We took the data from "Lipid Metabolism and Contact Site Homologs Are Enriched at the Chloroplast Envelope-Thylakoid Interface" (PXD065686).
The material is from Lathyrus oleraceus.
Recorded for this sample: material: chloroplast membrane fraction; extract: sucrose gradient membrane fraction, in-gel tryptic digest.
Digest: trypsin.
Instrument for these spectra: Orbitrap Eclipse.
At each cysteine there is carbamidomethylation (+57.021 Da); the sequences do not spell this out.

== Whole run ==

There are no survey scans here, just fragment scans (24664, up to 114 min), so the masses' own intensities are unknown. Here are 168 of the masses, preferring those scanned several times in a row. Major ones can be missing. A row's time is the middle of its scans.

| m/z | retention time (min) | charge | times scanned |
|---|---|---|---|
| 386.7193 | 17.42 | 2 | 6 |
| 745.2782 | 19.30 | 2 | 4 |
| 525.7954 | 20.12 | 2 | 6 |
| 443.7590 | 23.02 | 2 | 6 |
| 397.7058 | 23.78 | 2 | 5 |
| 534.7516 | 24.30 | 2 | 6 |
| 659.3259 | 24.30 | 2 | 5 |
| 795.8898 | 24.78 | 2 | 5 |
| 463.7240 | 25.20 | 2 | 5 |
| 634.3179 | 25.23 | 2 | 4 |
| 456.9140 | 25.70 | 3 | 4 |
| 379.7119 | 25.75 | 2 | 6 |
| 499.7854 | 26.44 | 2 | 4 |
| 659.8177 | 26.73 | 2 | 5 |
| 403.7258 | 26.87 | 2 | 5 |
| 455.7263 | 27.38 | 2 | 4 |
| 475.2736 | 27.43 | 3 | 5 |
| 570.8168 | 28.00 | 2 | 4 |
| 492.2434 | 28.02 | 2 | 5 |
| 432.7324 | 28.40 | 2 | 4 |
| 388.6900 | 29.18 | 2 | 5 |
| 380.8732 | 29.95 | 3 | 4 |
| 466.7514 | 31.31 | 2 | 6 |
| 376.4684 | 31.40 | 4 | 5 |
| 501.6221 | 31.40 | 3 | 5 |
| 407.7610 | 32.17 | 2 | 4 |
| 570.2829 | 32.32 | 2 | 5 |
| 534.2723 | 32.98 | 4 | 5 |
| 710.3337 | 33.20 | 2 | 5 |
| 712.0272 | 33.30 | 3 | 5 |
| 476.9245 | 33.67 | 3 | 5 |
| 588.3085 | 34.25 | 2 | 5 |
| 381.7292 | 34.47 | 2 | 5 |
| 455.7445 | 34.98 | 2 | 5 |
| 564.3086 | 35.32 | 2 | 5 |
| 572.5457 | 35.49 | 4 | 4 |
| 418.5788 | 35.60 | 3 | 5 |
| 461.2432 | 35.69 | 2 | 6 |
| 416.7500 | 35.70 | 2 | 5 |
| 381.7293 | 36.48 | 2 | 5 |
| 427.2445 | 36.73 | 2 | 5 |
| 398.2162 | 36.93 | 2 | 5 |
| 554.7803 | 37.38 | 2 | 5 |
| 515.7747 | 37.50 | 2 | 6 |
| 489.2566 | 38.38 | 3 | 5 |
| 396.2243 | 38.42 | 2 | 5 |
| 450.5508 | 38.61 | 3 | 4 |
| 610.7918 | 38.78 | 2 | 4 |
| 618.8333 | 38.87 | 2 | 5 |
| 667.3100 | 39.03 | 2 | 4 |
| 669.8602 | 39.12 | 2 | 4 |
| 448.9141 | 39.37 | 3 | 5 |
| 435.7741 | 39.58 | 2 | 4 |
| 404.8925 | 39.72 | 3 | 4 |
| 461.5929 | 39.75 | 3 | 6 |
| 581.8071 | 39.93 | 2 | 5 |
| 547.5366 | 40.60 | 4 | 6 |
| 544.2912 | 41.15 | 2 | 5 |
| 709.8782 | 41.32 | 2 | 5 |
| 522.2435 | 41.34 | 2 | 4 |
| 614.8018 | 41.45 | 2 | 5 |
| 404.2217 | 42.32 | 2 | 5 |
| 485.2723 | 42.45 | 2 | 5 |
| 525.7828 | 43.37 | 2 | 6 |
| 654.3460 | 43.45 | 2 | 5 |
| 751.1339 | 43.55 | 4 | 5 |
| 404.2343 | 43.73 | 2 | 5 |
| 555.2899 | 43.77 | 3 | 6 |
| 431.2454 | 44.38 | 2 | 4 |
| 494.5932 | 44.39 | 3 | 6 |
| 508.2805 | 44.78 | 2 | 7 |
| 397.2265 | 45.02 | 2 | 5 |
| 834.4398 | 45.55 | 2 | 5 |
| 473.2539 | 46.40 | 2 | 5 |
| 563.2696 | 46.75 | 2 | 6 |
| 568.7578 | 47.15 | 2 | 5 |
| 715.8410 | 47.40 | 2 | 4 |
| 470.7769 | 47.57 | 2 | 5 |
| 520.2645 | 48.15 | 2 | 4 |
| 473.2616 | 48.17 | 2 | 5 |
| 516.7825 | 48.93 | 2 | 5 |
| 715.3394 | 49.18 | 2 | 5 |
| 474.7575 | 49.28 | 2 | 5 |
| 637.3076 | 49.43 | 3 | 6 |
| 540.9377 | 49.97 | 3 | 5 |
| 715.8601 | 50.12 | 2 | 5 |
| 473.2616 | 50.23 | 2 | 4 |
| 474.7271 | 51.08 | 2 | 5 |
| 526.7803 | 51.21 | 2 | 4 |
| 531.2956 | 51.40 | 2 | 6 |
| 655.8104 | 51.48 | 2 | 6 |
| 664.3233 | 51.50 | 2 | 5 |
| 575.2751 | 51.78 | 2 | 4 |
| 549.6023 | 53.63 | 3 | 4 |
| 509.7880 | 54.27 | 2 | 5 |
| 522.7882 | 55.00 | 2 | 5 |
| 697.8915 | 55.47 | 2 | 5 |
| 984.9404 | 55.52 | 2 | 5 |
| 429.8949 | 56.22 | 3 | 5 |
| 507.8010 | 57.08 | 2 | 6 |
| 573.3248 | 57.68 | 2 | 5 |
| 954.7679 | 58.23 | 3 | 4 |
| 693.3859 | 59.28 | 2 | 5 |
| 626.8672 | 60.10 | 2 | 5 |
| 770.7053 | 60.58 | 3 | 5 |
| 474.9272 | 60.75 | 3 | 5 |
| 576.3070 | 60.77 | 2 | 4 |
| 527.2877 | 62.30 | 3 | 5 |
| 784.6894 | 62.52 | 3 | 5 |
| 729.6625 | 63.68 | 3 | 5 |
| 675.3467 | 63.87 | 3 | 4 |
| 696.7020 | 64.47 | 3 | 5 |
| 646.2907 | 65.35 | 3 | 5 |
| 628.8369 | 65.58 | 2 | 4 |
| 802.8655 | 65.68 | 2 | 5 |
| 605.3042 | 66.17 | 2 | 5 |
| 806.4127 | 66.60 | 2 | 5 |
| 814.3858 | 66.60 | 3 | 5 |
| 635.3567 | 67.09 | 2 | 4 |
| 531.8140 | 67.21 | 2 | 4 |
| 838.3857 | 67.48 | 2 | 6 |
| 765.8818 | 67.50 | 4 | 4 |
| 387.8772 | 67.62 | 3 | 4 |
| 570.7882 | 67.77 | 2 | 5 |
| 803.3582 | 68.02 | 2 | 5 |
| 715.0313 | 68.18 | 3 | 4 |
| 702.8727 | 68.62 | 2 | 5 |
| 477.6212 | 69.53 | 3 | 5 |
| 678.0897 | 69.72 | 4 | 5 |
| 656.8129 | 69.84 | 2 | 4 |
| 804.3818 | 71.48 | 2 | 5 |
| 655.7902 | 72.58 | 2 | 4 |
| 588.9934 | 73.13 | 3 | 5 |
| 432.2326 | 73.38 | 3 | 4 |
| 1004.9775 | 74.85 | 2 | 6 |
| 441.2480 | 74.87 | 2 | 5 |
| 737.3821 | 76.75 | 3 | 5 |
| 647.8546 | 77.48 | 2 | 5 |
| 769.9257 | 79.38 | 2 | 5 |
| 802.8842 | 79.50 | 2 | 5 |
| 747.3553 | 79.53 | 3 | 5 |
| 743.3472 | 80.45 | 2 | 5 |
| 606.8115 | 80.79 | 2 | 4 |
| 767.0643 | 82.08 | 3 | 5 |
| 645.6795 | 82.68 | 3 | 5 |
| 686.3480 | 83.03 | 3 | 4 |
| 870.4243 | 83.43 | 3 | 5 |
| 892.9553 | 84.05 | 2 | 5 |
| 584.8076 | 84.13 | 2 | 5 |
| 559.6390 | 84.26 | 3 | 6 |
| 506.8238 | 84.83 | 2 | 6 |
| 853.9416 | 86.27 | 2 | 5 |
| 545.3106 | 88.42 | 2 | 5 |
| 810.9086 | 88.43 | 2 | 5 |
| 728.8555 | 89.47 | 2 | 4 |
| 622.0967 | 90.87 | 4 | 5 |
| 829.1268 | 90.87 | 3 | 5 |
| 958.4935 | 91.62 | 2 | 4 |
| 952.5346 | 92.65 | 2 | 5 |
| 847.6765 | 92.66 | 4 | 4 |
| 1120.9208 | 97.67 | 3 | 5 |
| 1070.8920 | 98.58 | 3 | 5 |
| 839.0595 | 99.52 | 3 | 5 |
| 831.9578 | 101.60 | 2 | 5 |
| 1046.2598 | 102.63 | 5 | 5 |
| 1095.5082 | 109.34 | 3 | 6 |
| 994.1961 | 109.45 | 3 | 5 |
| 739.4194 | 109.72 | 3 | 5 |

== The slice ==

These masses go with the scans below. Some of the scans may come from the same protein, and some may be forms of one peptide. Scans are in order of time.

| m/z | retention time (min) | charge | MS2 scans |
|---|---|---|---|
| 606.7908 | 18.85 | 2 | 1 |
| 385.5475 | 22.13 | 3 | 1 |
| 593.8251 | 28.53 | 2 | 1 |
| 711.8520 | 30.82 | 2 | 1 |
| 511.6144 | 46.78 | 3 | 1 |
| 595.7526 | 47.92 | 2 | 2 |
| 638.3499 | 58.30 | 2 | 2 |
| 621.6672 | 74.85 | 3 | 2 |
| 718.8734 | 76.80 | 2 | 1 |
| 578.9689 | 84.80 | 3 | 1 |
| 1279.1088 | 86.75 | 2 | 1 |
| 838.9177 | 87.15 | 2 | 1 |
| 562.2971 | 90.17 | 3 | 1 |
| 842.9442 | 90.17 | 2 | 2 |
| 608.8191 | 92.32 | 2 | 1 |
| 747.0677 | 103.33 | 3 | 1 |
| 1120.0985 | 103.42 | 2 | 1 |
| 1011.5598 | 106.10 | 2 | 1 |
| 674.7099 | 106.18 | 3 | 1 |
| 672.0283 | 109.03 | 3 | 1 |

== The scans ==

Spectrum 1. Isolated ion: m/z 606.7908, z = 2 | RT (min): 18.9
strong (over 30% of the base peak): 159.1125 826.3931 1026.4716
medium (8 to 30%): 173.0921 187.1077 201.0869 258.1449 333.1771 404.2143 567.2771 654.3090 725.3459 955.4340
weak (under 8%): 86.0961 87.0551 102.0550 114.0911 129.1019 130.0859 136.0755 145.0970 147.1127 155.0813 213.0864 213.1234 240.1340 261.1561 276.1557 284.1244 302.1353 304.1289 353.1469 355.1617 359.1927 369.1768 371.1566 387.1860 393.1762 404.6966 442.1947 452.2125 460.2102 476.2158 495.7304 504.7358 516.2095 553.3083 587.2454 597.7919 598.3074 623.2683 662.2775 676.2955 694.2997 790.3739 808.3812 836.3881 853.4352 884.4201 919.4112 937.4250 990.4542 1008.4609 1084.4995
Matched peaks:
* 147.1127 = y1 +K
* 276.1557 = y2 +E
* 333.1771 = y3 +G
* 404.2143 = y4 +A
* 567.2771 = y5 +Y
* 654.3090 = y6 +S
* 725.3459 = y7 +A
* 826.3931 = y8 +T
* 955.4340 = y9 +E
* 1026.4716 = y10 +A
* 187.1077 = b2 +SV
* 258.1449 = b3 +A
* 387.1860 = b4 +E
* 937.4250 = b10
* 129.1019 = y1-H2O
* 130.0859 = y1-NH3
* 808.3812 = y8-H2O
* 404.6966 = y8-H2O^2
* 1008.4609 = y10-H2O
* 504.7358 = y10-H2O^2
* 240.1340 = b3-H2O
* 369.1768 = b4-H2O
* 919.4112 = b10-H2O
* 159.1125 = a2
* 359.1927 = a4
* 145.0970 = TA-CO internal
* 155.0813 = TA-H2O internal
* 173.0921 = TA internal
* 201.0869 = AE internal
* 284.1244 = AET-H2O internal
* 302.1353 = AET internal
* 393.1762 = ASYA internal
* 102.0550 = Imm-E
* 136.0755 = Imm-Y
Sequence: SVAETASYAGEK
ID confidence: 0.99
From: Mechanosensitive ion channel MscS domain-containing protein (KIW84_045320, A0A9D4XK46)

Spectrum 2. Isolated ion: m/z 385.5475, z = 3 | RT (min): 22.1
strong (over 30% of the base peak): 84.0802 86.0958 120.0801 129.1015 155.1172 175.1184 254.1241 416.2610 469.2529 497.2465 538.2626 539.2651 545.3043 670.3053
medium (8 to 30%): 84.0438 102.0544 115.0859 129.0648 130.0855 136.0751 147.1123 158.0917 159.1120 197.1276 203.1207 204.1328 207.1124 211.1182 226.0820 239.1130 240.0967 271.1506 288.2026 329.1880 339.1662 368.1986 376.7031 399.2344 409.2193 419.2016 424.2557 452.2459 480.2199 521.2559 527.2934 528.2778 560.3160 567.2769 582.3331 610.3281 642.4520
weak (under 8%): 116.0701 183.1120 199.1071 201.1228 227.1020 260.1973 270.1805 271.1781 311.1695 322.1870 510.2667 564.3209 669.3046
Matched peaks:
* 175.1184 = y1 +R
* 288.2026 = y2 +L
* 416.2610 = y3 +Q
* 545.3043 = y4 +E
* 271.1506 = b2 +NR
* 497.2465 = b4 +PE
* 610.3281 = b5 +I
* 158.0917 = y1-NH3
* 271.1781 = y2-NH3
* 399.2344 = y3-NH3
* 527.2934 = y4-H2O
* 528.2778 = y4-NH3
* 254.1241 = b2-NH3
* 480.2199 = b4-NH3
* 469.2529 = a4
* 582.3331 = a5
* 84.0438 = Imm-E-H2O
* 86.0958 = Imm-L/I
* 102.0544 = Imm-E
Sequence: NRPEIEQLR
ID confidence: 0.99
From: HVA22-like protein (KIW84_050439, A0A9D4WJW5)

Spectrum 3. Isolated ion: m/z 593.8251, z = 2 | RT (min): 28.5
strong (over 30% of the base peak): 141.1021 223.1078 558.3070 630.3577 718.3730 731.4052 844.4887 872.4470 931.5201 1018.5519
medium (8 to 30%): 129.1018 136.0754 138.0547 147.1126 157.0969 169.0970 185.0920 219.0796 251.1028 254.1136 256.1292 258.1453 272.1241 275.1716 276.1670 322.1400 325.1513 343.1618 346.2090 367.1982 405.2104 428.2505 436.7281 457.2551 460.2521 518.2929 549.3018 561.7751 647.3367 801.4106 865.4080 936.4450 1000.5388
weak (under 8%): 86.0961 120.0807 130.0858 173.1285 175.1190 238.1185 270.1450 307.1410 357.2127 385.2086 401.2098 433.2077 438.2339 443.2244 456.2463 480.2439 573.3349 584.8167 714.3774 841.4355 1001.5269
Matched peaks:
* 147.1126 = y1 +K
* 275.1716 = y2 +Q
* 346.2090 = y3 +A
* 460.2521 = y4 +N
* 573.3349 = y5 +L
* 630.3577 = y6 +G
* 731.4052 = y7 +T
* 844.4887 = y8 +L
* 931.5201 = y9 +S
* 1018.5519 = y10 +S
* 558.3070 = y11^2 +P
* 169.0970 = b2 +AP
* 256.1292 = b3 +S
* 343.1618 = b4 +S
* 456.2463 = b5 +L
* 841.4355 = b9
* 129.1018 = y1-H2O
* 130.0858 = y1-NH3
* 258.1453 = y2-NH3
* 443.2244 = y4-NH3
* 714.3774 = y7-NH3
* 457.2551 = y9-H2O^2
* 1000.5388 = y10-H2O
* 1001.5269 = y10-NH3
* 549.3018 = y11-H2O^2
* 238.1185 = b3-H2O
* 325.1513 = b4-H2O
* 438.2339 = b5-H2O
* 141.1021 = a2
* 428.2505 = a5
* 584.8167 = parent-H2O^2
* 157.0969 = PS-CO internal
* 185.0920 = PS internal
* 254.1136 = PSS-H2O internal
* 272.1241 = PSS internal
* 385.2086 = PSSL internal
* 86.0961 = Imm-L/I
Sequence: APSSLTGLNAQK
ID confidence: 0.99
From: HVA22-like protein (KIW84_050439, A0A9D4WJW5)
Likely also present: SYAM[+15.9949]AELETR (2+, m/z 593.77): y1 175.1190, b2 251.1028, y2 276.1670, b3 322.1400, y3 405.2104, y4 518.2929, y5 647.3367, y6 718.3730, y7 865.4080, y8 936.4450

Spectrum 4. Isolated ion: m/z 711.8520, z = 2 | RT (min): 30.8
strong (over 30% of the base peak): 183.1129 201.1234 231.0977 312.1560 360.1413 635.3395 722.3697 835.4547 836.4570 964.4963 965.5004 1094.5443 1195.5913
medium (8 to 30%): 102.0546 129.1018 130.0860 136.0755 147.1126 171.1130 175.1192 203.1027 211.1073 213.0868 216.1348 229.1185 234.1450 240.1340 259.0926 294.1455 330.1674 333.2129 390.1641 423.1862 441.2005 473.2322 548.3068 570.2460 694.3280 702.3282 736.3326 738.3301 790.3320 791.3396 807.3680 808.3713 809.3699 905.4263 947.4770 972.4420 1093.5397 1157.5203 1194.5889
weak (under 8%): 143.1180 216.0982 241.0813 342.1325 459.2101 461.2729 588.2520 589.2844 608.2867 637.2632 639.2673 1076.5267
Matched peaks:
* 147.1126 = y1 +K
* 234.1450 = y2 +S
* 333.2129 = y3 +V
* 461.2729 = y4 +Q
* 548.3068 = y5 +S
* 635.3395 = y6 +S
* 722.3697 = y7 +S
* 835.4547 = y8 +L
* 964.4963 = y9 +E
* 1093.5397 = y10 +E
* 1194.5889 = y11 +T
* 229.1185 = b2 +EV
* 330.1674 = b3 +T
* 459.2101 = b4 +E
* 588.2520 = b5 +E
* 129.1018 = y1-H2O
* 130.0860 = y1-NH3
* 216.1348 = y2-H2O
* 947.4770 = y9-NH3
* 589.2844 = y11-NH3^2
* 211.1073 = b2-H2O
* 312.1560 = b3-H2O
* 441.2005 = b4-H2O
* 570.2460 = b5-H2O
* 102.0546 = a1
* 201.1234 = a2
* 203.1027 = TE-CO internal
* 213.0868 = TE-H2O internal
* 216.0982 = SQ internal
* 231.0977 = TE internal
* 241.0813 = EE-H2O internal
* 259.0926 = EE internal
* 342.1325 = TEE-H2O internal
* 360.1413 = TEE internal
* 390.1641 = SSSQ internal
Sequence: EVTEELSSSQVSK
ID confidence: 0.99
From: HVA22-like protein (KIW84_050439, A0A9D4WJW5)

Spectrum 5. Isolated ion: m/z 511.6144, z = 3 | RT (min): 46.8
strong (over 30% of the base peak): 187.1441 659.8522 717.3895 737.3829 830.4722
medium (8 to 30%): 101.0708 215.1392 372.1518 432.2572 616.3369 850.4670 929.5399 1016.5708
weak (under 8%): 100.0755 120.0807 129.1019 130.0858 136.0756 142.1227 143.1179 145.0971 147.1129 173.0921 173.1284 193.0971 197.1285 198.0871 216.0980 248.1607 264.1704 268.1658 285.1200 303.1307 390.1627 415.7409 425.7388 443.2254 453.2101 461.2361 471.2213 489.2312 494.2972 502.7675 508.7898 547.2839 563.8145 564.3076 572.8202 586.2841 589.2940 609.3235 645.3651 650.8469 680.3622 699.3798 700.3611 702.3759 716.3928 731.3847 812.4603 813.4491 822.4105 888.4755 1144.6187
Matched peaks:
* 147.1129 = y1 +K
* 432.2572 = y3 +RE
* 547.2839 = y4 +D
* 717.3895 = y6 +GL
* 830.4722 = y7 +L
* 415.7409 = y7^2
* 929.5399 = y8 +V
* 1016.5708 = y9 +S
* 508.7898 = y9^2
* 572.8202 = y10^2 +Q
* 616.3369 = y11^2 +S
* 659.8522 = y12^2 +S
* 716.3928 = y13^2 +L
* 215.1392 = b2 +TL
* 129.1019 = y1-H2O
* 130.0858 = y1-NH3
* 699.3798 = y6-H2O
* 700.3611 = y6-NH3
* 812.4603 = y7-H2O
* 813.4491 = y7-NH3
* 563.8145 = y10-H2O^2
* 564.3076 = y10-NH3^2
* 650.8469 = y12-H2O^2
* 197.1285 = b2-H2O
* 586.2841 = b6-H2O
* 187.1441 = a2
* 198.0871 = SQ-H2O internal
* 216.0980 = SQ internal
* 285.1200 = SSQ-H2O internal
* 303.1307 = SSQ internal
* 390.1627 = SSQS internal
* 101.0708 = Imm-Q
Sequence: TLSSQSVLGLDREK
ID confidence: 0.99
From: Mechanosensitive ion channel MscS domain-containing protein (KIW84_045320, A0A9D4XK46)
Likely also present: ATIGADFVTK (2+, m/z 511.78): b2 173.0921, y2 248.1607, y4 494.2972, y5 609.3235, y6 680.3622, y7 737.3829, y8 850.4670

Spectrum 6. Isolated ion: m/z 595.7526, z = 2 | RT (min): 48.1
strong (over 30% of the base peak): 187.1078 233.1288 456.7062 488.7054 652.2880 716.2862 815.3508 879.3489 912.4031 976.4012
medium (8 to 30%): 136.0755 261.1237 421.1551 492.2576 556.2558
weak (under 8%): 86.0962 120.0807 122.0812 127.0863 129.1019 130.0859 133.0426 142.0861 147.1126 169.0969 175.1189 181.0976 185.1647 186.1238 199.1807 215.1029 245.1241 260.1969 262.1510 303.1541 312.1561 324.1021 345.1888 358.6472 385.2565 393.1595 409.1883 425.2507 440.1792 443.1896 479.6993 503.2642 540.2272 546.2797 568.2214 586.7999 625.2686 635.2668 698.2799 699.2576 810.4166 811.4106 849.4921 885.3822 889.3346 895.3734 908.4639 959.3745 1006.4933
Matched peaks:
* 175.1189 = y1 +R
* 262.1510 = y2 +S
* 409.1883 = y3 +M[+15.9949]
* 556.2558 = y4 +F
* 716.2862 = y5 +C
* 358.6472 = y5^2
* 879.3489 = y6 +Y
* 440.1792 = y6^2
* 976.4012 = y7 +P
* 488.7054 = y7^2
* 215.1029 = b2 +DV
* 312.1561 = b3 +P
* 245.1241 = y2-NH3
* 345.1888 = y3-CH4SO
* 492.2576 = y4-CH4SO
* 652.2880 = y5-CH4SO
* 698.2799 = y5-H2O
* 699.2576 = y5-NH3
* 815.3508 = y6-CH4SO
* 912.4031 = y7-CH4SO
* 959.3745 = y7-NH3
* 456.7062 = y7-CH4SO^2
* 479.6993 = y7-H2O^2
* 187.1078 = a2
* 233.1288 = PY-CO internal
* 261.1237 = PY internal
* 324.1021 = YC internal
* 421.1551 = PYC internal
* 568.2214 = PYCF internal
* 120.0807 = Imm-F
* 133.0426 = Imm-C(cam)
* 136.0755 = Imm-Y
Sequence: DVPYCFM[+15.9949]SR
ID confidence: 0.99
From: Mechanosensitive ion channel MscS domain-containing protein (KIW84_045320, A0A9D4XK46)

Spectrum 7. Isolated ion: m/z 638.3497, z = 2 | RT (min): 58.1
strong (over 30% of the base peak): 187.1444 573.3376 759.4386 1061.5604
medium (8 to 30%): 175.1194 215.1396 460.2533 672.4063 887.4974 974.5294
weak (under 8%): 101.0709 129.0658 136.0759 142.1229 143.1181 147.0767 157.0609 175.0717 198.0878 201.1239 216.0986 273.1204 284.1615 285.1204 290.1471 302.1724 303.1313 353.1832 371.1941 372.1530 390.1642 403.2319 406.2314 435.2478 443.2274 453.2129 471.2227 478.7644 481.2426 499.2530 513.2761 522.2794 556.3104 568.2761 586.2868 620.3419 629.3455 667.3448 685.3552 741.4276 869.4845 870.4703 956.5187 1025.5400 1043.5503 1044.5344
Against scan 5, this peptide measures about 257.14 Da lighter. The peaks in common include that scan's b2. Moved by the same mass: that scan's y3 to 175.1194 (y1 here), y4 to 290.1471 (y2 here), y6 to 460.2533 (y4 here), y7 to 573.3376 (y5 here), y8 to 672.4063 (y6 here).
Matched peaks:
* 175.1194 = y1 +R
* 290.1471 = y2 +D
* 403.2319 = y3 +L
* 460.2533 = y4 +G
* 573.3376 = y5 +L
* 672.4063 = y6 +V
* 759.4386 = y7 +S
* 887.4974 = y8 +Q
* 974.5294 = y9 +S
* 1061.5604 = y10 +S
* 215.1396 = b2 +TL
* 302.1724 = b3 +S
* 273.1204 = y2-NH3
* 443.2274 = y4-NH3
* 556.3104 = y5-NH3
* 741.4276 = y7-H2O
* 869.4845 = y8-H2O
* 870.4703 = y8-NH3
* 435.2478 = y8-H2O^2
* 956.5187 = y9-H2O
* 478.7644 = y9-H2O^2
* 1043.5503 = y10-H2O
* 1044.5344 = y10-NH3
* 522.2794 = y10-H2O^2
* 284.1615 = b3-H2O
* 371.1941 = b4-H2O
* 499.2530 = b5-H2O
* 586.2868 = b6-H2O
* 685.3552 = b7-H2O
* 187.1444 = a2
* 629.3455 = parent-H2O^2
* 147.0767 = SS-CO internal
* 157.0609 = SS-H2O internal
* 175.0717 = SS internal
* 198.0878 = SQ-H2O internal
* 201.1239 = LS internal
* 216.0986 = SQ internal
* 285.1204 = SSQ-H2O internal
* 303.1313 = SSQ internal
* 390.1642 = SSQS internal
* 101.0709 = Imm-Q
Sequence: TLSSQSVLGLDR
ID confidence: 0.99
From: Mechanosensitive ion channel MscS domain-containing protein (KIW84_045320, A0A9D4XK46)

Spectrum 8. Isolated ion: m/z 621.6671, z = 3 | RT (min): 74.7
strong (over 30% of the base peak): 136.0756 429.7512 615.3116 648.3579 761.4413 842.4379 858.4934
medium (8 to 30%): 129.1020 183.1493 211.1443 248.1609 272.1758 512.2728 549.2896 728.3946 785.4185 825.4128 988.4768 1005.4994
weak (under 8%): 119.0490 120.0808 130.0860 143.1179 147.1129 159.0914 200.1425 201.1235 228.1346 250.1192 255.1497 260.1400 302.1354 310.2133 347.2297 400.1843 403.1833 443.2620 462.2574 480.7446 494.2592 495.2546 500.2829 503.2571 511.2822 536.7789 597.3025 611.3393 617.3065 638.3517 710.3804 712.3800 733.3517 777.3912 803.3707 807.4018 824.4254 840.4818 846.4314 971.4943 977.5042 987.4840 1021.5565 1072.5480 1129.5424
Matched peaks:
* 147.1129 = y1 +K
* 248.1609 = y2 +T
* 347.2297 = y3 +V
* 462.2574 = y4 +D
* 549.2896 = y5 +S
* 648.3579 = y6 +V
* 761.4413 = y7 +L
* 858.4934 = y8 +P
* 429.7512 = y8^2
* 1021.5565 = y9 +Y
* 511.2822 = y9^2
* 443.2620 = b5
* 500.2829 = b6 +G
* 615.3116 = b7 +D
* 728.3946 = b8 +L
* 842.4379 = b9 +N
* 1005.4994 = b10 +Y
* 503.2571 = b10^2
* 129.1020 = y1-H2O
* 130.0860 = y1-NH3
* 840.4818 = y8-H2O
* 597.3025 = b7-H2O
* 710.3804 = b8-H2O
* 825.4128 = b9-NH3
* 987.4840 = b10-H2O
* 988.4768 = b10-NH3
* 977.5042 = a10
* 183.1493 = PL-CO internal
* 201.1235 = VT internal
* 211.1443 = PL internal
* 228.1346 = LN internal
* 302.1354 = VSD internal
* 310.2133 = PLV internal
* 400.1843 = GDLN internal
* 403.1833 = SDVT internal
* 512.2728 = PLVSD internal
* 611.3393 = PLVSDV internal
* 136.0756 = Imm-Y
Sequence: KSGGLGDLNYPLVSDVTK
ID confidence: 0.99
From: thioredoxin-dependent peroxiredoxin (KIW84_031243, A0A9D4XUG1)

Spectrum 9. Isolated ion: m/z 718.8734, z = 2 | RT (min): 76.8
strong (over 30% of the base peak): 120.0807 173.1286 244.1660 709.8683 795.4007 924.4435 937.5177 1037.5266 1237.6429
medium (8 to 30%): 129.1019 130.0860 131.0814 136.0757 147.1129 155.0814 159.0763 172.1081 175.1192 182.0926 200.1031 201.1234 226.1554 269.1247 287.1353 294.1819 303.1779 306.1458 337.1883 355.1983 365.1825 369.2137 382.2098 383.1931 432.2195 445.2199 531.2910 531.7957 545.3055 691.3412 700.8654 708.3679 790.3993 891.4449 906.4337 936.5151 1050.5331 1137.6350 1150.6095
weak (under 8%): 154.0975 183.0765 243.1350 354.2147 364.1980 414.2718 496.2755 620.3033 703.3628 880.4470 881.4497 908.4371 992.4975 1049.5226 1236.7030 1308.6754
Matched peaks:
* 175.1192 = y1 +R
* 303.1779 = y2 +Q
* 432.2195 = y3 +E
* 545.3055 = y4 +L
* 708.3679 = y5 +Y
* 795.4007 = y6 +S
* 924.4435 = y7 +E
* 1037.5266 = y8 +L
* 1150.6095 = y9 +I
* 1237.6429 = y10 +S
* 1308.6754 = y11 +A
* 200.1031 = b2 +QA
* 287.1353 = b3 +S
* 691.3412 = y5-NH3
* 906.4337 = y7-H2O
* 182.0926 = b2-H2O
* 183.0765 = b2-NH3
* 269.1247 = b3-H2O
* 382.2098 = b4-H2O
* 383.1931 = b4-NH3
* 496.2755 = b5-NH3
* 172.1081 = a2
* 709.8683 = parent-H2O^2
* 131.0814 = AS-CO internal
* 159.0763 = AS internal
* 173.1286 = SI-CO internal
* 201.1234 = SI internal
* 243.1350 = LE internal
* 136.0757 = Imm-Y
Sequence: QASILESYLEQR
ID confidence: 0.99
From: NERD domain-containing protein (KIW84_025531, A0A9D4YIM5)

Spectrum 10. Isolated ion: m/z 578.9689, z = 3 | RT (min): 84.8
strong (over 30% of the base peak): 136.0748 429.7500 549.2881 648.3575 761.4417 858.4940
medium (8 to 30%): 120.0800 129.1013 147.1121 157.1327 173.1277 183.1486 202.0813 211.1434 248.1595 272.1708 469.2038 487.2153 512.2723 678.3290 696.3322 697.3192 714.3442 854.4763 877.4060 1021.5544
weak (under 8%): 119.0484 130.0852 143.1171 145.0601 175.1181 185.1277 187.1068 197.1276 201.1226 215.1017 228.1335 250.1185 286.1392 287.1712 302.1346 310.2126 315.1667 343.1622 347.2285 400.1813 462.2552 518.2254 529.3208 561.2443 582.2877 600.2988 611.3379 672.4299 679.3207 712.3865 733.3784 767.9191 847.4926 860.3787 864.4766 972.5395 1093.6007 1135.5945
Relative to scan 8, the neutral mass is about 128.09 Da lighter. Shared peaks include scan 8's y3, y4, y5, y6, y7, y8, y8^2 and y9. Shifted by that mass: scan 8's b5 to 315.1667 (b4 here), b7 to 487.2153 (b6 here), b8 to 600.2988 (b7 here), b9 to 714.3442 (b8 here), b10 to 877.4060 (b9 here).
Matched peaks:
* 147.1121 = y1 +K
* 248.1595 = y2 +T
* 347.2285 = y3 +V
* 462.2552 = y4 +D
* 549.2881 = y5 +S
* 648.3575 = y6 +V
* 761.4417 = y7 +L
* 858.4940 = y8 +P
* 429.7500 = y8^2
* 1021.5544 = y9 +Y
* 1135.5945 = y10 +N
* 145.0601 = b2 +SG
* 202.0813 = b3 +G
* 315.1667 = b4 +L
* 487.2153 = b6 +GD
* 600.2988 = b7 +L
* 714.3442 = b8 +N
* 877.4060 = b9 +Y
* 129.1013 = y1-H2O
* 130.0852 = y1-NH3
* 469.2038 = b6-H2O
* 582.2877 = b7-H2O
* 696.3322 = b8-H2O
* 697.3192 = b8-NH3
* 860.3787 = b9-NH3
* 287.1712 = a4
* 173.1277 = VT-CO internal
* 183.1486 = PL-CO internal
* 187.1068 = VS internal
* 201.1226 = VT internal
* 211.1434 = PL internal
* 215.1017 = DV internal
* 228.1335 = LN internal
* 286.1392 = LGD internal
* 302.1346 = VSD internal
* 310.2126 = PLV internal
* 343.1622 = DLN internal
* 400.1813 = GDLN internal
* 512.2723 = PLVSD internal
* 611.3379 = PLVSDV internal
* 136.0748 = Imm-Y
Sequence: SGGLGDLNYPLVSDVTK
ID confidence: 0.99
From: thioredoxin-dependent peroxiredoxin (KIW84_031243, A0A9D4XUG1)

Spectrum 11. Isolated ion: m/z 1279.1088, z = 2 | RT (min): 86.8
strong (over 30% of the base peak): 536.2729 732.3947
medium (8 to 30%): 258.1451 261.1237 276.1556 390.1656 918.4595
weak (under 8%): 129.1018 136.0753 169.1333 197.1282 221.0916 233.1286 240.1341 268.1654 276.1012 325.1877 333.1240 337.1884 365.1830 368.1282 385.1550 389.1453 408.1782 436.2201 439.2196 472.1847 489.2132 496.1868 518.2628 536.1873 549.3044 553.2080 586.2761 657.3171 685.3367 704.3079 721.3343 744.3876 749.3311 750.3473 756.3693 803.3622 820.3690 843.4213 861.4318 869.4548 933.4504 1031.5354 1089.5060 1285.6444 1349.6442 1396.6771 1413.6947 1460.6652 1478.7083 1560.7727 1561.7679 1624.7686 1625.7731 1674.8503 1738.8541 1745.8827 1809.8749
Matched peaks:
* 276.1556 = y2 +EK
* 439.2196 = y3 +Y
* 536.2729 = y4 +P
* 732.3947 = y6 +PV
* 861.4318 = y7 +E
* 918.4595 = y8 +G
* 1031.5354 = y9 +L
* 1349.6442 = y12 +GNM[+15.9949]
* 1624.7686 = y14 +FQ
* 221.0916 = b2 +YG
* 368.1282 = b3 +M[+15.9949]
* 496.1868 = b4 +Q
* 553.2080 = b5 +G
* 749.3311 = b7 +PV
* 820.3690 = b8 +A
* 933.4504 = b9 +L
* 129.1018 = y1-H2O
* 258.1451 = y2-H2O
* 518.2628 = y4-H2O
* 843.4213 = y7-H2O
* 1285.6444 = y12-CH4SO
* 1413.6947 = y13-CH4SO
* 1460.6652 = y13-NH3
* 1560.7727 = y14-CH4SO
* 489.2132 = b5-CH4SO
* 536.1873 = b5-NH3
* 685.3367 = b7-CH4SO
* 756.3693 = b8-CH4SO
* 869.4548 = b9-CH4SO
* 721.3343 = a7
* 169.1333 = PV-CO internal
* 197.1282 = PV internal
* 233.1286 = PY-CO internal
* 261.1237 = PY internal
* 268.1654 = PVA internal
* 276.1012 = M[+15.9949]Q internal
* 325.1877 = GPVA internal
* 333.1240 = GM[+15.9949]Q internal
* 390.1656 = PYE internal
* 136.0753 = Imm-Y
* 1561.7679 = y14-CH4SO iso1
* 1625.7731 = y14 iso1
Sequence: YGM[+15.9949]QGPVALFQGNM[+15.9949]LGEPVPYEK
ID confidence: 0.99
From: Mechanosensitive ion channel MscS domain-containing protein (KIW84_045320, A0A9D4XK46)

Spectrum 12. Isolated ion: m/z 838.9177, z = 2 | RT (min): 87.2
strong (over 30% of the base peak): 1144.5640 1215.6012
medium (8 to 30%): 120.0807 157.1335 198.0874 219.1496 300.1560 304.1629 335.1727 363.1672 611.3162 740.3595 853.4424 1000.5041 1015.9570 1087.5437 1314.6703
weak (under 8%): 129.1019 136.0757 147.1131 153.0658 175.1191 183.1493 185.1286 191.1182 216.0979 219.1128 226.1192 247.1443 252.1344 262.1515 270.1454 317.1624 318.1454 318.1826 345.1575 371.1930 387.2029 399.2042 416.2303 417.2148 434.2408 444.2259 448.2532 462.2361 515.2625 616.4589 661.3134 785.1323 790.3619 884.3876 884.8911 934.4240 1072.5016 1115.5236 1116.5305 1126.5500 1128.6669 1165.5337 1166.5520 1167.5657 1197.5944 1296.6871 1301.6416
Matched peaks:
* 175.1191 = y1 +R
* 262.1515 = y2 +S
* 448.2532 = y4 +SV
* 611.3162 = y5 +Y
* 740.3595 = y6 +E
* 853.4424 = y7 +L
* 1000.5041 = y8 +F
* 1087.5437 = y9 +S
* 1144.5640 = y10 +G
* 1215.6012 = y11 +A
* 1314.6703 = y12 +V
* 216.0979 = b3 +GSA
* 363.1672 = b4 +F
* 462.2361 = b5 +V
* 1126.5500 = y10-H2O
* 1197.5944 = y11-H2O
* 198.0874 = b3-H2O
* 345.1575 = b4-H2O
* 444.2259 = b5-H2O
* 515.2625 = b6-H2O
* 335.1727 = a4
* 434.2408 = a5
* 191.1182 = AF-CO internal
* 219.1128 = AF internal
* 219.1496 = FV-CO internal
* 247.1443 = FV internal
* 318.1826 = AFV internal
* 120.0807 = Imm-F
* 136.0757 = Imm-Y
Sequence: GSAFVAGSFLEYSVSR
ID confidence: 0.99
From: Uncharacterized protein (KIW84_024188, A0A9D5B7F3)

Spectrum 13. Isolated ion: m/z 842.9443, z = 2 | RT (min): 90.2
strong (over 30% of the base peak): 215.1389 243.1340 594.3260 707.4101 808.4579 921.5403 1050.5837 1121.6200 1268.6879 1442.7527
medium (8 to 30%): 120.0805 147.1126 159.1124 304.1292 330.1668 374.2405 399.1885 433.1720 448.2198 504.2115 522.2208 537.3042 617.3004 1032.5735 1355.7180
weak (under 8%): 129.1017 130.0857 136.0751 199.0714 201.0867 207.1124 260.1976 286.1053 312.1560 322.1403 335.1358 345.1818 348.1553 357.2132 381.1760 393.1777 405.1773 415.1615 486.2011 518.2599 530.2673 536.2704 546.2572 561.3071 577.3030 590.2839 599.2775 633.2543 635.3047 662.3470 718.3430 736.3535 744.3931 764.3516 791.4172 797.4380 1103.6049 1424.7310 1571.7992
Matched peaks:
* 147.1126 = y1 +K
* 260.1976 = y2 +L
* 374.2405 = y3 +N
* 537.3042 = y4 +Y
* 594.3260 = y5 +G
* 707.4101 = y6 +L
* 808.4579 = y7 +T
* 921.5403 = y8 +L
* 1050.5837 = y9 +E
* 1121.6200 = y10 +A
* 1268.6879 = y11 +F
* 1355.7180 = y12 +S
* 1442.7527 = y13 +S
* 1571.7992 = y14 +E
* 243.1340 = b2 +IE
* 330.1668 = b3 +S
* 635.3047 = b6 +SFA
* 764.3516 = b7 +E
* 129.1017 = y1-H2O
* 130.0857 = y1-NH3
* 357.2132 = y3-NH3
* 577.3030 = y5-NH3
* 1032.5735 = y9-H2O
* 1103.6049 = y10-H2O
* 312.1560 = b3-H2O
* 399.1885 = b4-H2O
* 546.2572 = b5-H2O
* 617.3004 = b6-H2O
* 215.1389 = a2
* 736.3535 = a7
* 201.0867 = AE internal
* 304.1292 = SSF-H2O internal
* 322.1403 = SSF internal
* 335.1358 = GYN internal
* 348.1553 = FAE internal
* 393.1777 = SSFA internal
* 448.2198 = LGYN internal
* 120.0805 = Imm-F
* 136.0751 = Imm-Y
Sequence: IESSFAELTLGYNLK
ID confidence: 0.99
From: Mechanosensitive ion channel MscS domain-containing protein (KIW84_045320, A0A9D4XK46)

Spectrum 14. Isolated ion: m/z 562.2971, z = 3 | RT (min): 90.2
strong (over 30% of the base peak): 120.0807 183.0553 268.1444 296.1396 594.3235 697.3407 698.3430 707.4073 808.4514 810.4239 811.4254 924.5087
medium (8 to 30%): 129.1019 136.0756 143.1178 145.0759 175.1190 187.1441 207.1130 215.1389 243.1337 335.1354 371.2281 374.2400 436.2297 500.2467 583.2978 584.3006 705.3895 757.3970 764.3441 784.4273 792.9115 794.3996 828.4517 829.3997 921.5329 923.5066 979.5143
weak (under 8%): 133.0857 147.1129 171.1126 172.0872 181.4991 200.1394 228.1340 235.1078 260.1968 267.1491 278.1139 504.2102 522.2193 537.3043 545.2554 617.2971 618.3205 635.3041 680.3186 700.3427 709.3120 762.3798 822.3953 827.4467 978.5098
Same neutral mass as scan 13, at another charge and at about the same time. Shared peaks include that scan's y1, y2, y3, y4, y5, y6, y7 and y8.
Matched peaks:
* 147.1129 = y1 +K
* 260.1968 = y2 +L
* 374.2400 = y3 +N
* 537.3043 = y4 +Y
* 594.3235 = y5 +G
* 707.4073 = y6 +L
* 808.4514 = y7 +T
* 921.5329 = y8 +L
* 243.1337 = b2 +IE
* 635.3041 = b6
* 764.3441 = b7 +E
* 129.1019 = y1-H2O
* 617.2971 = b6-H2O
* 215.1389 = a2
* 335.1354 = GYN internal
* 120.0807 = Imm-F
* 136.0756 = Imm-Y
Sequence: IESSFAELTLGYNLK
ID confidence: 0.99
From: Mechanosensitive ion channel MscS domain-containing protein (KIW84_045320, A0A9D4XK46)

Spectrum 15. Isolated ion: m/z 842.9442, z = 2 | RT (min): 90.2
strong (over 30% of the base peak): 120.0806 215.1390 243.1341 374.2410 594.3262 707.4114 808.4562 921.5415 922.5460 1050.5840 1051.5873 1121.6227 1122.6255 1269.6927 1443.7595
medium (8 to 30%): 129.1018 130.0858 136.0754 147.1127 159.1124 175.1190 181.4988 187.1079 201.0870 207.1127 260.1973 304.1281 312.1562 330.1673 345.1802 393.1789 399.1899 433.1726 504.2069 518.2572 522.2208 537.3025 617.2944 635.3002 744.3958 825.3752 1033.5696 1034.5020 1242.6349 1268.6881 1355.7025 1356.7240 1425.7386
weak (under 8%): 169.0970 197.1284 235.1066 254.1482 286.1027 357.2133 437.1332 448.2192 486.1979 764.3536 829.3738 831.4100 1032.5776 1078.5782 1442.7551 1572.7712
Same precursor as scan 13 and at about the same time. The peaks in common include that scan's y5, y6, y7, y8, y9, y10, y11 and y13.
Matched peaks:
* 147.1127 = y1 +K
* 260.1973 = y2 +L
* 374.2410 = y3 +N
* 537.3025 = y4 +Y
* 594.3262 = y5 +G
* 707.4114 = y6 +L
* 808.4562 = y7 +T
* 921.5415 = y8 +L
* 1050.5840 = y9 +E
* 1121.6227 = y10 +A
* 1268.6881 = y11 +F
* 1442.7551 = y13 +SS
* 243.1341 = b2 +IE
* 330.1673 = b3 +S
* 635.3002 = b6 +SFA
* 764.3536 = b7 +E
* 129.1018 = y1-H2O
* 130.0858 = y1-NH3
* 357.2133 = y3-NH3
* 1032.5776 = y9-H2O
* 1425.7386 = y13-NH3
* 312.1562 = b3-H2O
* 399.1899 = b4-H2O
* 617.2944 = b6-H2O
* 215.1390 = a2
* 201.0870 = AE internal
* 207.1127 = SF-CO internal
* 235.1066 = SF internal
* 393.1789 = SSFA internal
* 448.2192 = LGYN internal
* 120.0806 = Imm-F
* 136.0754 = Imm-Y
Sequence: IESSFAELTLGYNLK
ID confidence: 0.99
From: Mechanosensitive ion channel MscS domain-containing protein (KIW84_045320, A0A9D4XK46)

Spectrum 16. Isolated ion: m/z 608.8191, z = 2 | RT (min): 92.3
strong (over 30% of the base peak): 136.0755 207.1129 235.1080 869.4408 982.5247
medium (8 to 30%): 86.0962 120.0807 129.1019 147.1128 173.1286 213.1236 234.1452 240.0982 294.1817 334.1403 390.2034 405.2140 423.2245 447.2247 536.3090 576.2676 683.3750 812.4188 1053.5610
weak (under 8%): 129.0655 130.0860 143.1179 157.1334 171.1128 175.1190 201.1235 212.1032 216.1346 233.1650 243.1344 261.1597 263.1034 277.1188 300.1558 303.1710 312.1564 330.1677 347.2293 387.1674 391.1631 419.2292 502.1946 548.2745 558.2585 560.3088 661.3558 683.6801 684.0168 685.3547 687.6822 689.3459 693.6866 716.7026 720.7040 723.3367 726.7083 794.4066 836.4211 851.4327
Matched peaks:
* 147.1128 = y1 +K
* 294.1817 = y2 +F
* 423.2245 = y3 +E
* 536.3090 = y4 +L
* 683.3750 = y5 +F
* 812.4188 = y6 +E
* 869.4408 = y7 +G
* 982.5247 = y8 +L
* 1053.5610 = y9 +A
* 235.1080 = b2 +YA
* 405.2140 = b4 +LG
* 794.4066 = b7 +EFL
* 129.1019 = y1-H2O
* 130.0860 = y1-NH3
* 851.4327 = y7-H2O
* 207.1129 = a2
* 143.1179 = LG-CO internal
* 171.1128 = LG internal
* 233.1650 = FL-CO internal
* 243.1344 = LE internal
* 261.1597 = FL internal
* 277.1188 = EF internal
* 300.1558 = LGE internal
* 334.1403 = GEF internal
* 390.2034 = EFL internal
* 447.2247 = LGEF internal
* 86.0962 = Imm-L/I
* 120.0807 = Imm-F
* 136.0755 = Imm-Y
Sequence: YALGEFLEFK
ID confidence: 0.99
From: NERD domain-containing protein (KIW84_025531, A0A9D4YIM5)

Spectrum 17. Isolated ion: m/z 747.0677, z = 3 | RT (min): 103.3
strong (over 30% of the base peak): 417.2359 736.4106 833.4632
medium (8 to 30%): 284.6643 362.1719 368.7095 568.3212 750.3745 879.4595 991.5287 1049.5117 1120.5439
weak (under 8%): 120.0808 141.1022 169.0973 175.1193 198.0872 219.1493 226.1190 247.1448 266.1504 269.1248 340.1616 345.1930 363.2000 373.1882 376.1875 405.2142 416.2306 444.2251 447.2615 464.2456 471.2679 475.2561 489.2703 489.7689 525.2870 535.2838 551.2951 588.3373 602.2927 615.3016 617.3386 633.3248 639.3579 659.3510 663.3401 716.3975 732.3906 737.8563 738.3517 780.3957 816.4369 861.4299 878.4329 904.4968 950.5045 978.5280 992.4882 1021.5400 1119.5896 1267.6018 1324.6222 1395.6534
Matched peaks:
* 175.1193 = y1 +R
* 471.2679 = y4 +PAQ
* 568.3212 = y5 +P
* 284.6643 = y5^2
* 639.3579 = y6 +A
* 736.4106 = y7 +P
* 368.7095 = y7^2
* 833.4632 = y8 +P
* 417.2359 = y8^2
* 904.4968 = y9 +A
* 991.5287 = y10 +S
* 1119.5896 = y11 +Q
* 247.1448 = b2 +VF
* 362.1719 = b3 +D
* 475.2561 = b4 +I
* 588.3373 = b5 +L
* 716.3975 = b6 +Q
* 879.4595 = b7 +Y
* 978.5280 = b8 +V
* 551.2951 = y5-NH3
* 816.4369 = y8-NH3
* 219.1493 = a2
* 447.2615 = a4
* 141.1022 = AP-CO internal
* 169.0973 = AP internal
* 266.1504 = APP internal
* 363.2000 = PPAP internal
* 376.1875 = FDI internal
* 405.2142 = LQY internal
* 489.2703 = FDIL internal
* 120.0808 = Imm-F
Sequence: VFDILQYVAAQSAPPAPPAQR
ID confidence: 0.99
From: HVA22-like protein (KIW84_050439, A0A9D4WJW5)

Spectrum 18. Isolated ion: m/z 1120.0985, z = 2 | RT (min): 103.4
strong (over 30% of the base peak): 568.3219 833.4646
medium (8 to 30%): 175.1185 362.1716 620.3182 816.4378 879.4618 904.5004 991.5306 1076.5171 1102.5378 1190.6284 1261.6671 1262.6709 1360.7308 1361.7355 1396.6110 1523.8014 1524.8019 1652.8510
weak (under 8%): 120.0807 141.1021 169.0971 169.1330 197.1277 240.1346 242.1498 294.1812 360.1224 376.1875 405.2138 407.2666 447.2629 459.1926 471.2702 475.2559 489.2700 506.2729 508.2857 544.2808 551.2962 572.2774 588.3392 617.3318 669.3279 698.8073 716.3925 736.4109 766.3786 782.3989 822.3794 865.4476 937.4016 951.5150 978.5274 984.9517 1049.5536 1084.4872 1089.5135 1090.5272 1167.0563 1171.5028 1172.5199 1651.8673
The same neutral mass as scan 17, at another charge and at about the same time. Recurring here: that scan's b8, y1, y4, y5, y7, y8, y9 and y10.
Matched peaks:
* 175.1185 = y1 +R
* 471.2702 = y4 +PAQ
* 568.3219 = y5 +P
* 736.4109 = y7 +PA
* 833.4646 = y8 +P
* 904.5004 = y9 +A
* 991.5306 = y10 +S
* 1190.6284 = y12 +AQ
* 1261.6671 = y13 +A
* 1360.7308 = y14 +V
* 1523.8014 = y15 +Y
* 1651.8673 = y16 +Q
* 362.1716 = b3 +VFD
* 475.2559 = b4 +I
* 588.3392 = b5 +L
* 716.3925 = b6 +Q
* 879.4618 = b7 +Y
* 978.5274 = b8 +V
* 1049.5536 = b9 +A
* 551.2962 = y5-NH3
* 816.4378 = y8-NH3
* 447.2629 = a4
* 141.1021 = AP-CO internal
* 169.0971 = AP internal
* 242.1498 = LQ internal
* 376.1875 = FDI internal
* 405.2138 = LQY internal
* 489.2700 = FDIL internal
* 120.0807 = Imm-F
* 1262.6709 = y13 iso1
* 1361.7355 = y14 iso1
* 1524.8019 = y15 iso1
Sequence: VFDILQYVAAQSAPPAPPAQR
ID confidence: 0.99
From: HVA22-like protein (KIW84_050439, A0A9D4WJW5)

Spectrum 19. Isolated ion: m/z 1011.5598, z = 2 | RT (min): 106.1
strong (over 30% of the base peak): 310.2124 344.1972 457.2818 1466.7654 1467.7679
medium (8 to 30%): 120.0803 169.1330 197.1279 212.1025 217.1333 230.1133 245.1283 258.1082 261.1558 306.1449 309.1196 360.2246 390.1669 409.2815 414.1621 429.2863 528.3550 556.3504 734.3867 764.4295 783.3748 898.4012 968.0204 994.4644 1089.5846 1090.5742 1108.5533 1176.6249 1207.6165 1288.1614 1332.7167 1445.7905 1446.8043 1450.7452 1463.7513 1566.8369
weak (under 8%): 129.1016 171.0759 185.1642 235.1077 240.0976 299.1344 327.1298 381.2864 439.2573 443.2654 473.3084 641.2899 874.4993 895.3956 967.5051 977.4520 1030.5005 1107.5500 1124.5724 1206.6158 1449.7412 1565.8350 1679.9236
Matched peaks:
* 261.1558 = y2 +NK
* 360.2246 = y3 +V
* 473.3084 = y4 +I
* 874.4993 = y8
* 1466.7654 = y13
* 1565.8350 = y14 +V
* 245.1283 = b2 +FP
* 344.1972 = b3 +V
* 457.2818 = b4 +I
* 556.3504 = b5 +V
* 1450.7452 = b13
* 129.1016 = y1-H2O
* 1449.7412 = y13-NH3
* 217.1333 = a2
* 429.2863 = a4
* 528.3550 = a5
* 299.1344 = PNS internal
* 310.2124 = PVI internal
* 409.2815 = PVIV internal
* 120.0803 = Imm-F
Sequence: FPVIVPNSFFSSQVIVNK
ID confidence: 0.99
From: Mechanosensitive ion channel MscS domain-containing protein (KIW84_045320, A0A9D4XK46)
Likely also present: YAAISQDNGLVPIVEPEILLDGEHGIDR (3+, m/z 1011.85): b2 235.1077, b3 306.1449, y7 783.3748, y8 898.4012, y10 1124.5724, y13 1463.7513

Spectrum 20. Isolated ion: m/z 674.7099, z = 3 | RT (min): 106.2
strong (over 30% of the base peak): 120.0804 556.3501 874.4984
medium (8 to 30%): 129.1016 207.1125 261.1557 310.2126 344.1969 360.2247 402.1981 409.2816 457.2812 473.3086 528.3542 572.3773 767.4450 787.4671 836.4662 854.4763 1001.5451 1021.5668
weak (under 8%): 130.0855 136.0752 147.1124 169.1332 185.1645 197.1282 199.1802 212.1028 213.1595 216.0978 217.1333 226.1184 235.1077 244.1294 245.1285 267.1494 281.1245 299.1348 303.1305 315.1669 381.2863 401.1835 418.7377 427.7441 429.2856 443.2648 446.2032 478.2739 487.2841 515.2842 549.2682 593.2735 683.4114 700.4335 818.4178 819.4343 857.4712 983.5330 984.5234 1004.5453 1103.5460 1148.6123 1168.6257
Same neutral mass as scan 19, at another charge and at about the same time. The peaks in common include that scan's b2, b3, b4, b5, y2, y3, y4 and y8.
Matched peaks:
* 147.1124 = y1 +K
* 261.1557 = y2 +N
* 360.2247 = y3 +V
* 473.3086 = y4 +I
* 572.3773 = y5 +V
* 700.4335 = y6 +Q
* 787.4671 = y7 +S
* 874.4984 = y8 +S
* 1021.5668 = y9 +F
* 1168.6257 = y10 +F
* 245.1285 = b2 +FP
* 344.1969 = b3 +V
* 457.2812 = b4 +I
* 556.3501 = b5 +V
* 767.4450 = b7 +PN
* 854.4763 = b8 +S
* 1001.5451 = b9 +F
* 1148.6123 = b10 +F
* 129.1016 = y1-H2O
* 130.0855 = y1-NH3
* 244.1294 = y2-NH3
* 683.4114 = y6-NH3
* 857.4712 = y8-NH3
* 1004.5453 = y9-NH3
* 836.4662 = b8-H2O
* 983.5330 = b9-H2O
* 984.5234 = b9-NH3
* 217.1333 = a2
* 429.2856 = a4
* 528.3542 = a5
* 169.1332 = PV-CO internal
* 185.1645 = VI-CO internal
* 197.1282 = PV internal
* 207.1125 = SF-CO internal
* 212.1028 = PN internal
* 213.1595 = VI internal
* 216.0978 = SQ internal
* 235.1077 = SF internal
* 281.1245 = PNS-H2O internal
* 299.1348 = PNS internal
* 303.1305 = SSQ internal
* 310.2126 = PVI internal
* 315.1669 = SQV internal
* 402.1981 = SSQV internal
* 409.2816 = PVIV internal
* 446.2032 = PNSF internal
* 593.2735 = PNSFF internal
* 120.0804 = Imm-F
Sequence: FPVIVPNSFFSSQVIVNK
ID confidence: 0.95
From: Mechanosensitive ion channel MscS domain-containing protein (KIW84_045320, A0A9D4XK46)

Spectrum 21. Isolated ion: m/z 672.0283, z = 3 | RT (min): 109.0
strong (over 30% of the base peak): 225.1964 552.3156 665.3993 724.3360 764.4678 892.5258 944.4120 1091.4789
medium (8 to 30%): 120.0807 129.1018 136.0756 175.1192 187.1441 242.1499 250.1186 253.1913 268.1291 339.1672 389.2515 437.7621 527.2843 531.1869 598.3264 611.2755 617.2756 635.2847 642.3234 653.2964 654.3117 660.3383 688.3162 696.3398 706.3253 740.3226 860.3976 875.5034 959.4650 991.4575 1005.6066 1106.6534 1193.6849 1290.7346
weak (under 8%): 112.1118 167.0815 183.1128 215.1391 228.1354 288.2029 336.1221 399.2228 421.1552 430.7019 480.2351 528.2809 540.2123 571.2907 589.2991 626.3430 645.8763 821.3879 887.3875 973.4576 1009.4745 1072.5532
Matched peaks:
* 175.1192 = y1 +R
* 288.2029 = y2 +L
* 389.2515 = y3 +T
* 552.3156 = y4 +Y
* 665.3993 = y5 +L
* 764.4678 = y6 +V
* 892.5258 = y7 +Q
* 1005.6066 = y8 +L
* 1106.6534 = y9 +T
* 1193.6849 = y10 +S
* 1290.7346 = y11 +P
* 645.8763 = y11^2
* 336.1221 = b3 +TSM[+15.9949]
* 540.2123 = b5 +FG
* 653.2964 = b6 +L
* 724.3360 = b7 +A
* 821.3879 = b8 +P
* 1009.4745 = b10 +ST
* 875.5034 = y7-NH3
* 437.7621 = y7-H2O^2
* 589.2991 = b6-CH4SO
* 635.2847 = b6-H2O
* 660.3383 = b7-CH4SO
* 706.3253 = b7-H2O
* 991.4575 = b10-H2O
* 696.3398 = a7
* 187.1441 = TL-CO internal
* 215.1391 = TL internal
* 228.1354 = QV internal
* 242.1499 = LQ internal
* 399.2228 = PSTL internal
* 527.2843 = PSTLQ internal
* 120.0807 = Imm-F
* 136.0756 = Imm-Y
Sequence: TSM[+15.9949]FGLAPSTLQVLYTLR
ID confidence: 0.99
From: NERD domain-containing protein (KIW84_025531, A0A9D4YIM5)

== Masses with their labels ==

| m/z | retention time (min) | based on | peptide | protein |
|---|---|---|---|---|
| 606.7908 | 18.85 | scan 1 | SVAETASYAGEK | Mechanosensitive ion channel MscS domain-containing protein (A0A9D4XK46) |
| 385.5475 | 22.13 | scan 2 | NRPEIEQLR | HVA22-like protein (A0A9D4WJW5) |
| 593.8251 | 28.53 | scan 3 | APSSLTGLNAQK | HVA22-like protein (A0A9D4WJW5) |
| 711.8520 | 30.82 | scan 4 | EVTEELSSSQVSK | HVA22-like protein (A0A9D4WJW5) |
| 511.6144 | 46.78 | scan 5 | TLSSQSVLGLDREK | Mechanosensitive ion channel MscS domain-containing protein (A0A9D4XK46) |
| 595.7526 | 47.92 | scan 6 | DVPYCFM[+15.9949]SR | Mechanosensitive ion channel MscS domain-containing protein (A0A9D4XK46) |
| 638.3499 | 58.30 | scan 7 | TLSSQSVLGLDR | Mechanosensitive ion channel MscS domain-containing protein (A0A9D4XK46) |
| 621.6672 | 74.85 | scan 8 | KSGGLGDLNYPLVSDVTK | thioredoxin-dependent peroxiredoxin (A0A9D4XUG1) |
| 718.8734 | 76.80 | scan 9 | QASILESYLEQR | NERD domain-containing protein (A0A9D4YIM5) |
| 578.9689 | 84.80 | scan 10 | SGGLGDLNYPLVSDVTK | thioredoxin-dependent peroxiredoxin (A0A9D4XUG1) |
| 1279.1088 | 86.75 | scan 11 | YGM[+15.9949]QGPVALFQGNM[+15.9949]LGEPVPYEK | Mechanosensitive ion channel MscS domain-containing protein (A0A9D4XK46) |
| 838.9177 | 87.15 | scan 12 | GSAFVAGSFLEYSVSR | Uncharacterized protein (A0A9D5B7F3) |
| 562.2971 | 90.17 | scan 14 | IESSFAELTLGYNLK | Mechanosensitive ion channel MscS domain-containing protein (A0A9D4XK46) |
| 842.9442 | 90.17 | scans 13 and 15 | IESSFAELTLGYNLK | Mechanosensitive ion channel MscS domain-containing protein (A0A9D4XK46) |
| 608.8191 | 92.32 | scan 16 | YALGEFLEFK | NERD domain-containing protein (A0A9D4YIM5) |
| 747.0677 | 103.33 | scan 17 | VFDILQYVAAQSAPPAPPAQR | HVA22-like protein (A0A9D4WJW5) |
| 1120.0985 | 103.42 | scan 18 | VFDILQYVAAQSAPPAPPAQR | HVA22-like protein (A0A9D4WJW5) |
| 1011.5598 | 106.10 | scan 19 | FPVIVPNSFFSSQVIVNK | Mechanosensitive ion channel MscS domain-containing protein (A0A9D4XK46) |
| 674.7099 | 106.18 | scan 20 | FPVIVPNSFFSSQVIVNK | Mechanosensitive ion channel MscS domain-containing protein (A0A9D4XK46) |
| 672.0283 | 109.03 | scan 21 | TSM[+15.9949]FGLAPSTLQVLYTLR | NERD domain-containing protein (A0A9D4YIM5) |

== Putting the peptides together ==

- Scans 1, 5, 6, 7, 11, 13, 14, 15, 19 and 20: 7 peptides of Mechanosensitive ion channel MscS domain-containing protein (KIW84_045320, A0A9D4XK46). These scans cover residues 157-168, 221-243, 306-319, 415-432 and 476-499 of its 536 residues.
- Scans 2, 3, 4, 17 and 18: 4 peptides of HVA22-like protein (KIW84_050439, A0A9D4WJW5). These scans cover residues 30-38, 135-155 and 198-222 of its 284 residues.
- Scans 8 and 10: 2 peptides of thioredoxin-dependent peroxiredoxin (KIW84_031243, A0A9D4XUG1). These scans cover residues 158-175 of its 264 residues.
- Scans 9, 16 and 21: 3 peptides of NERD domain-containing protein (KIW84_025531, A0A9D4YIM5). These scans cover residues 121-132, 224-233 and 258-275 of its 323 residues.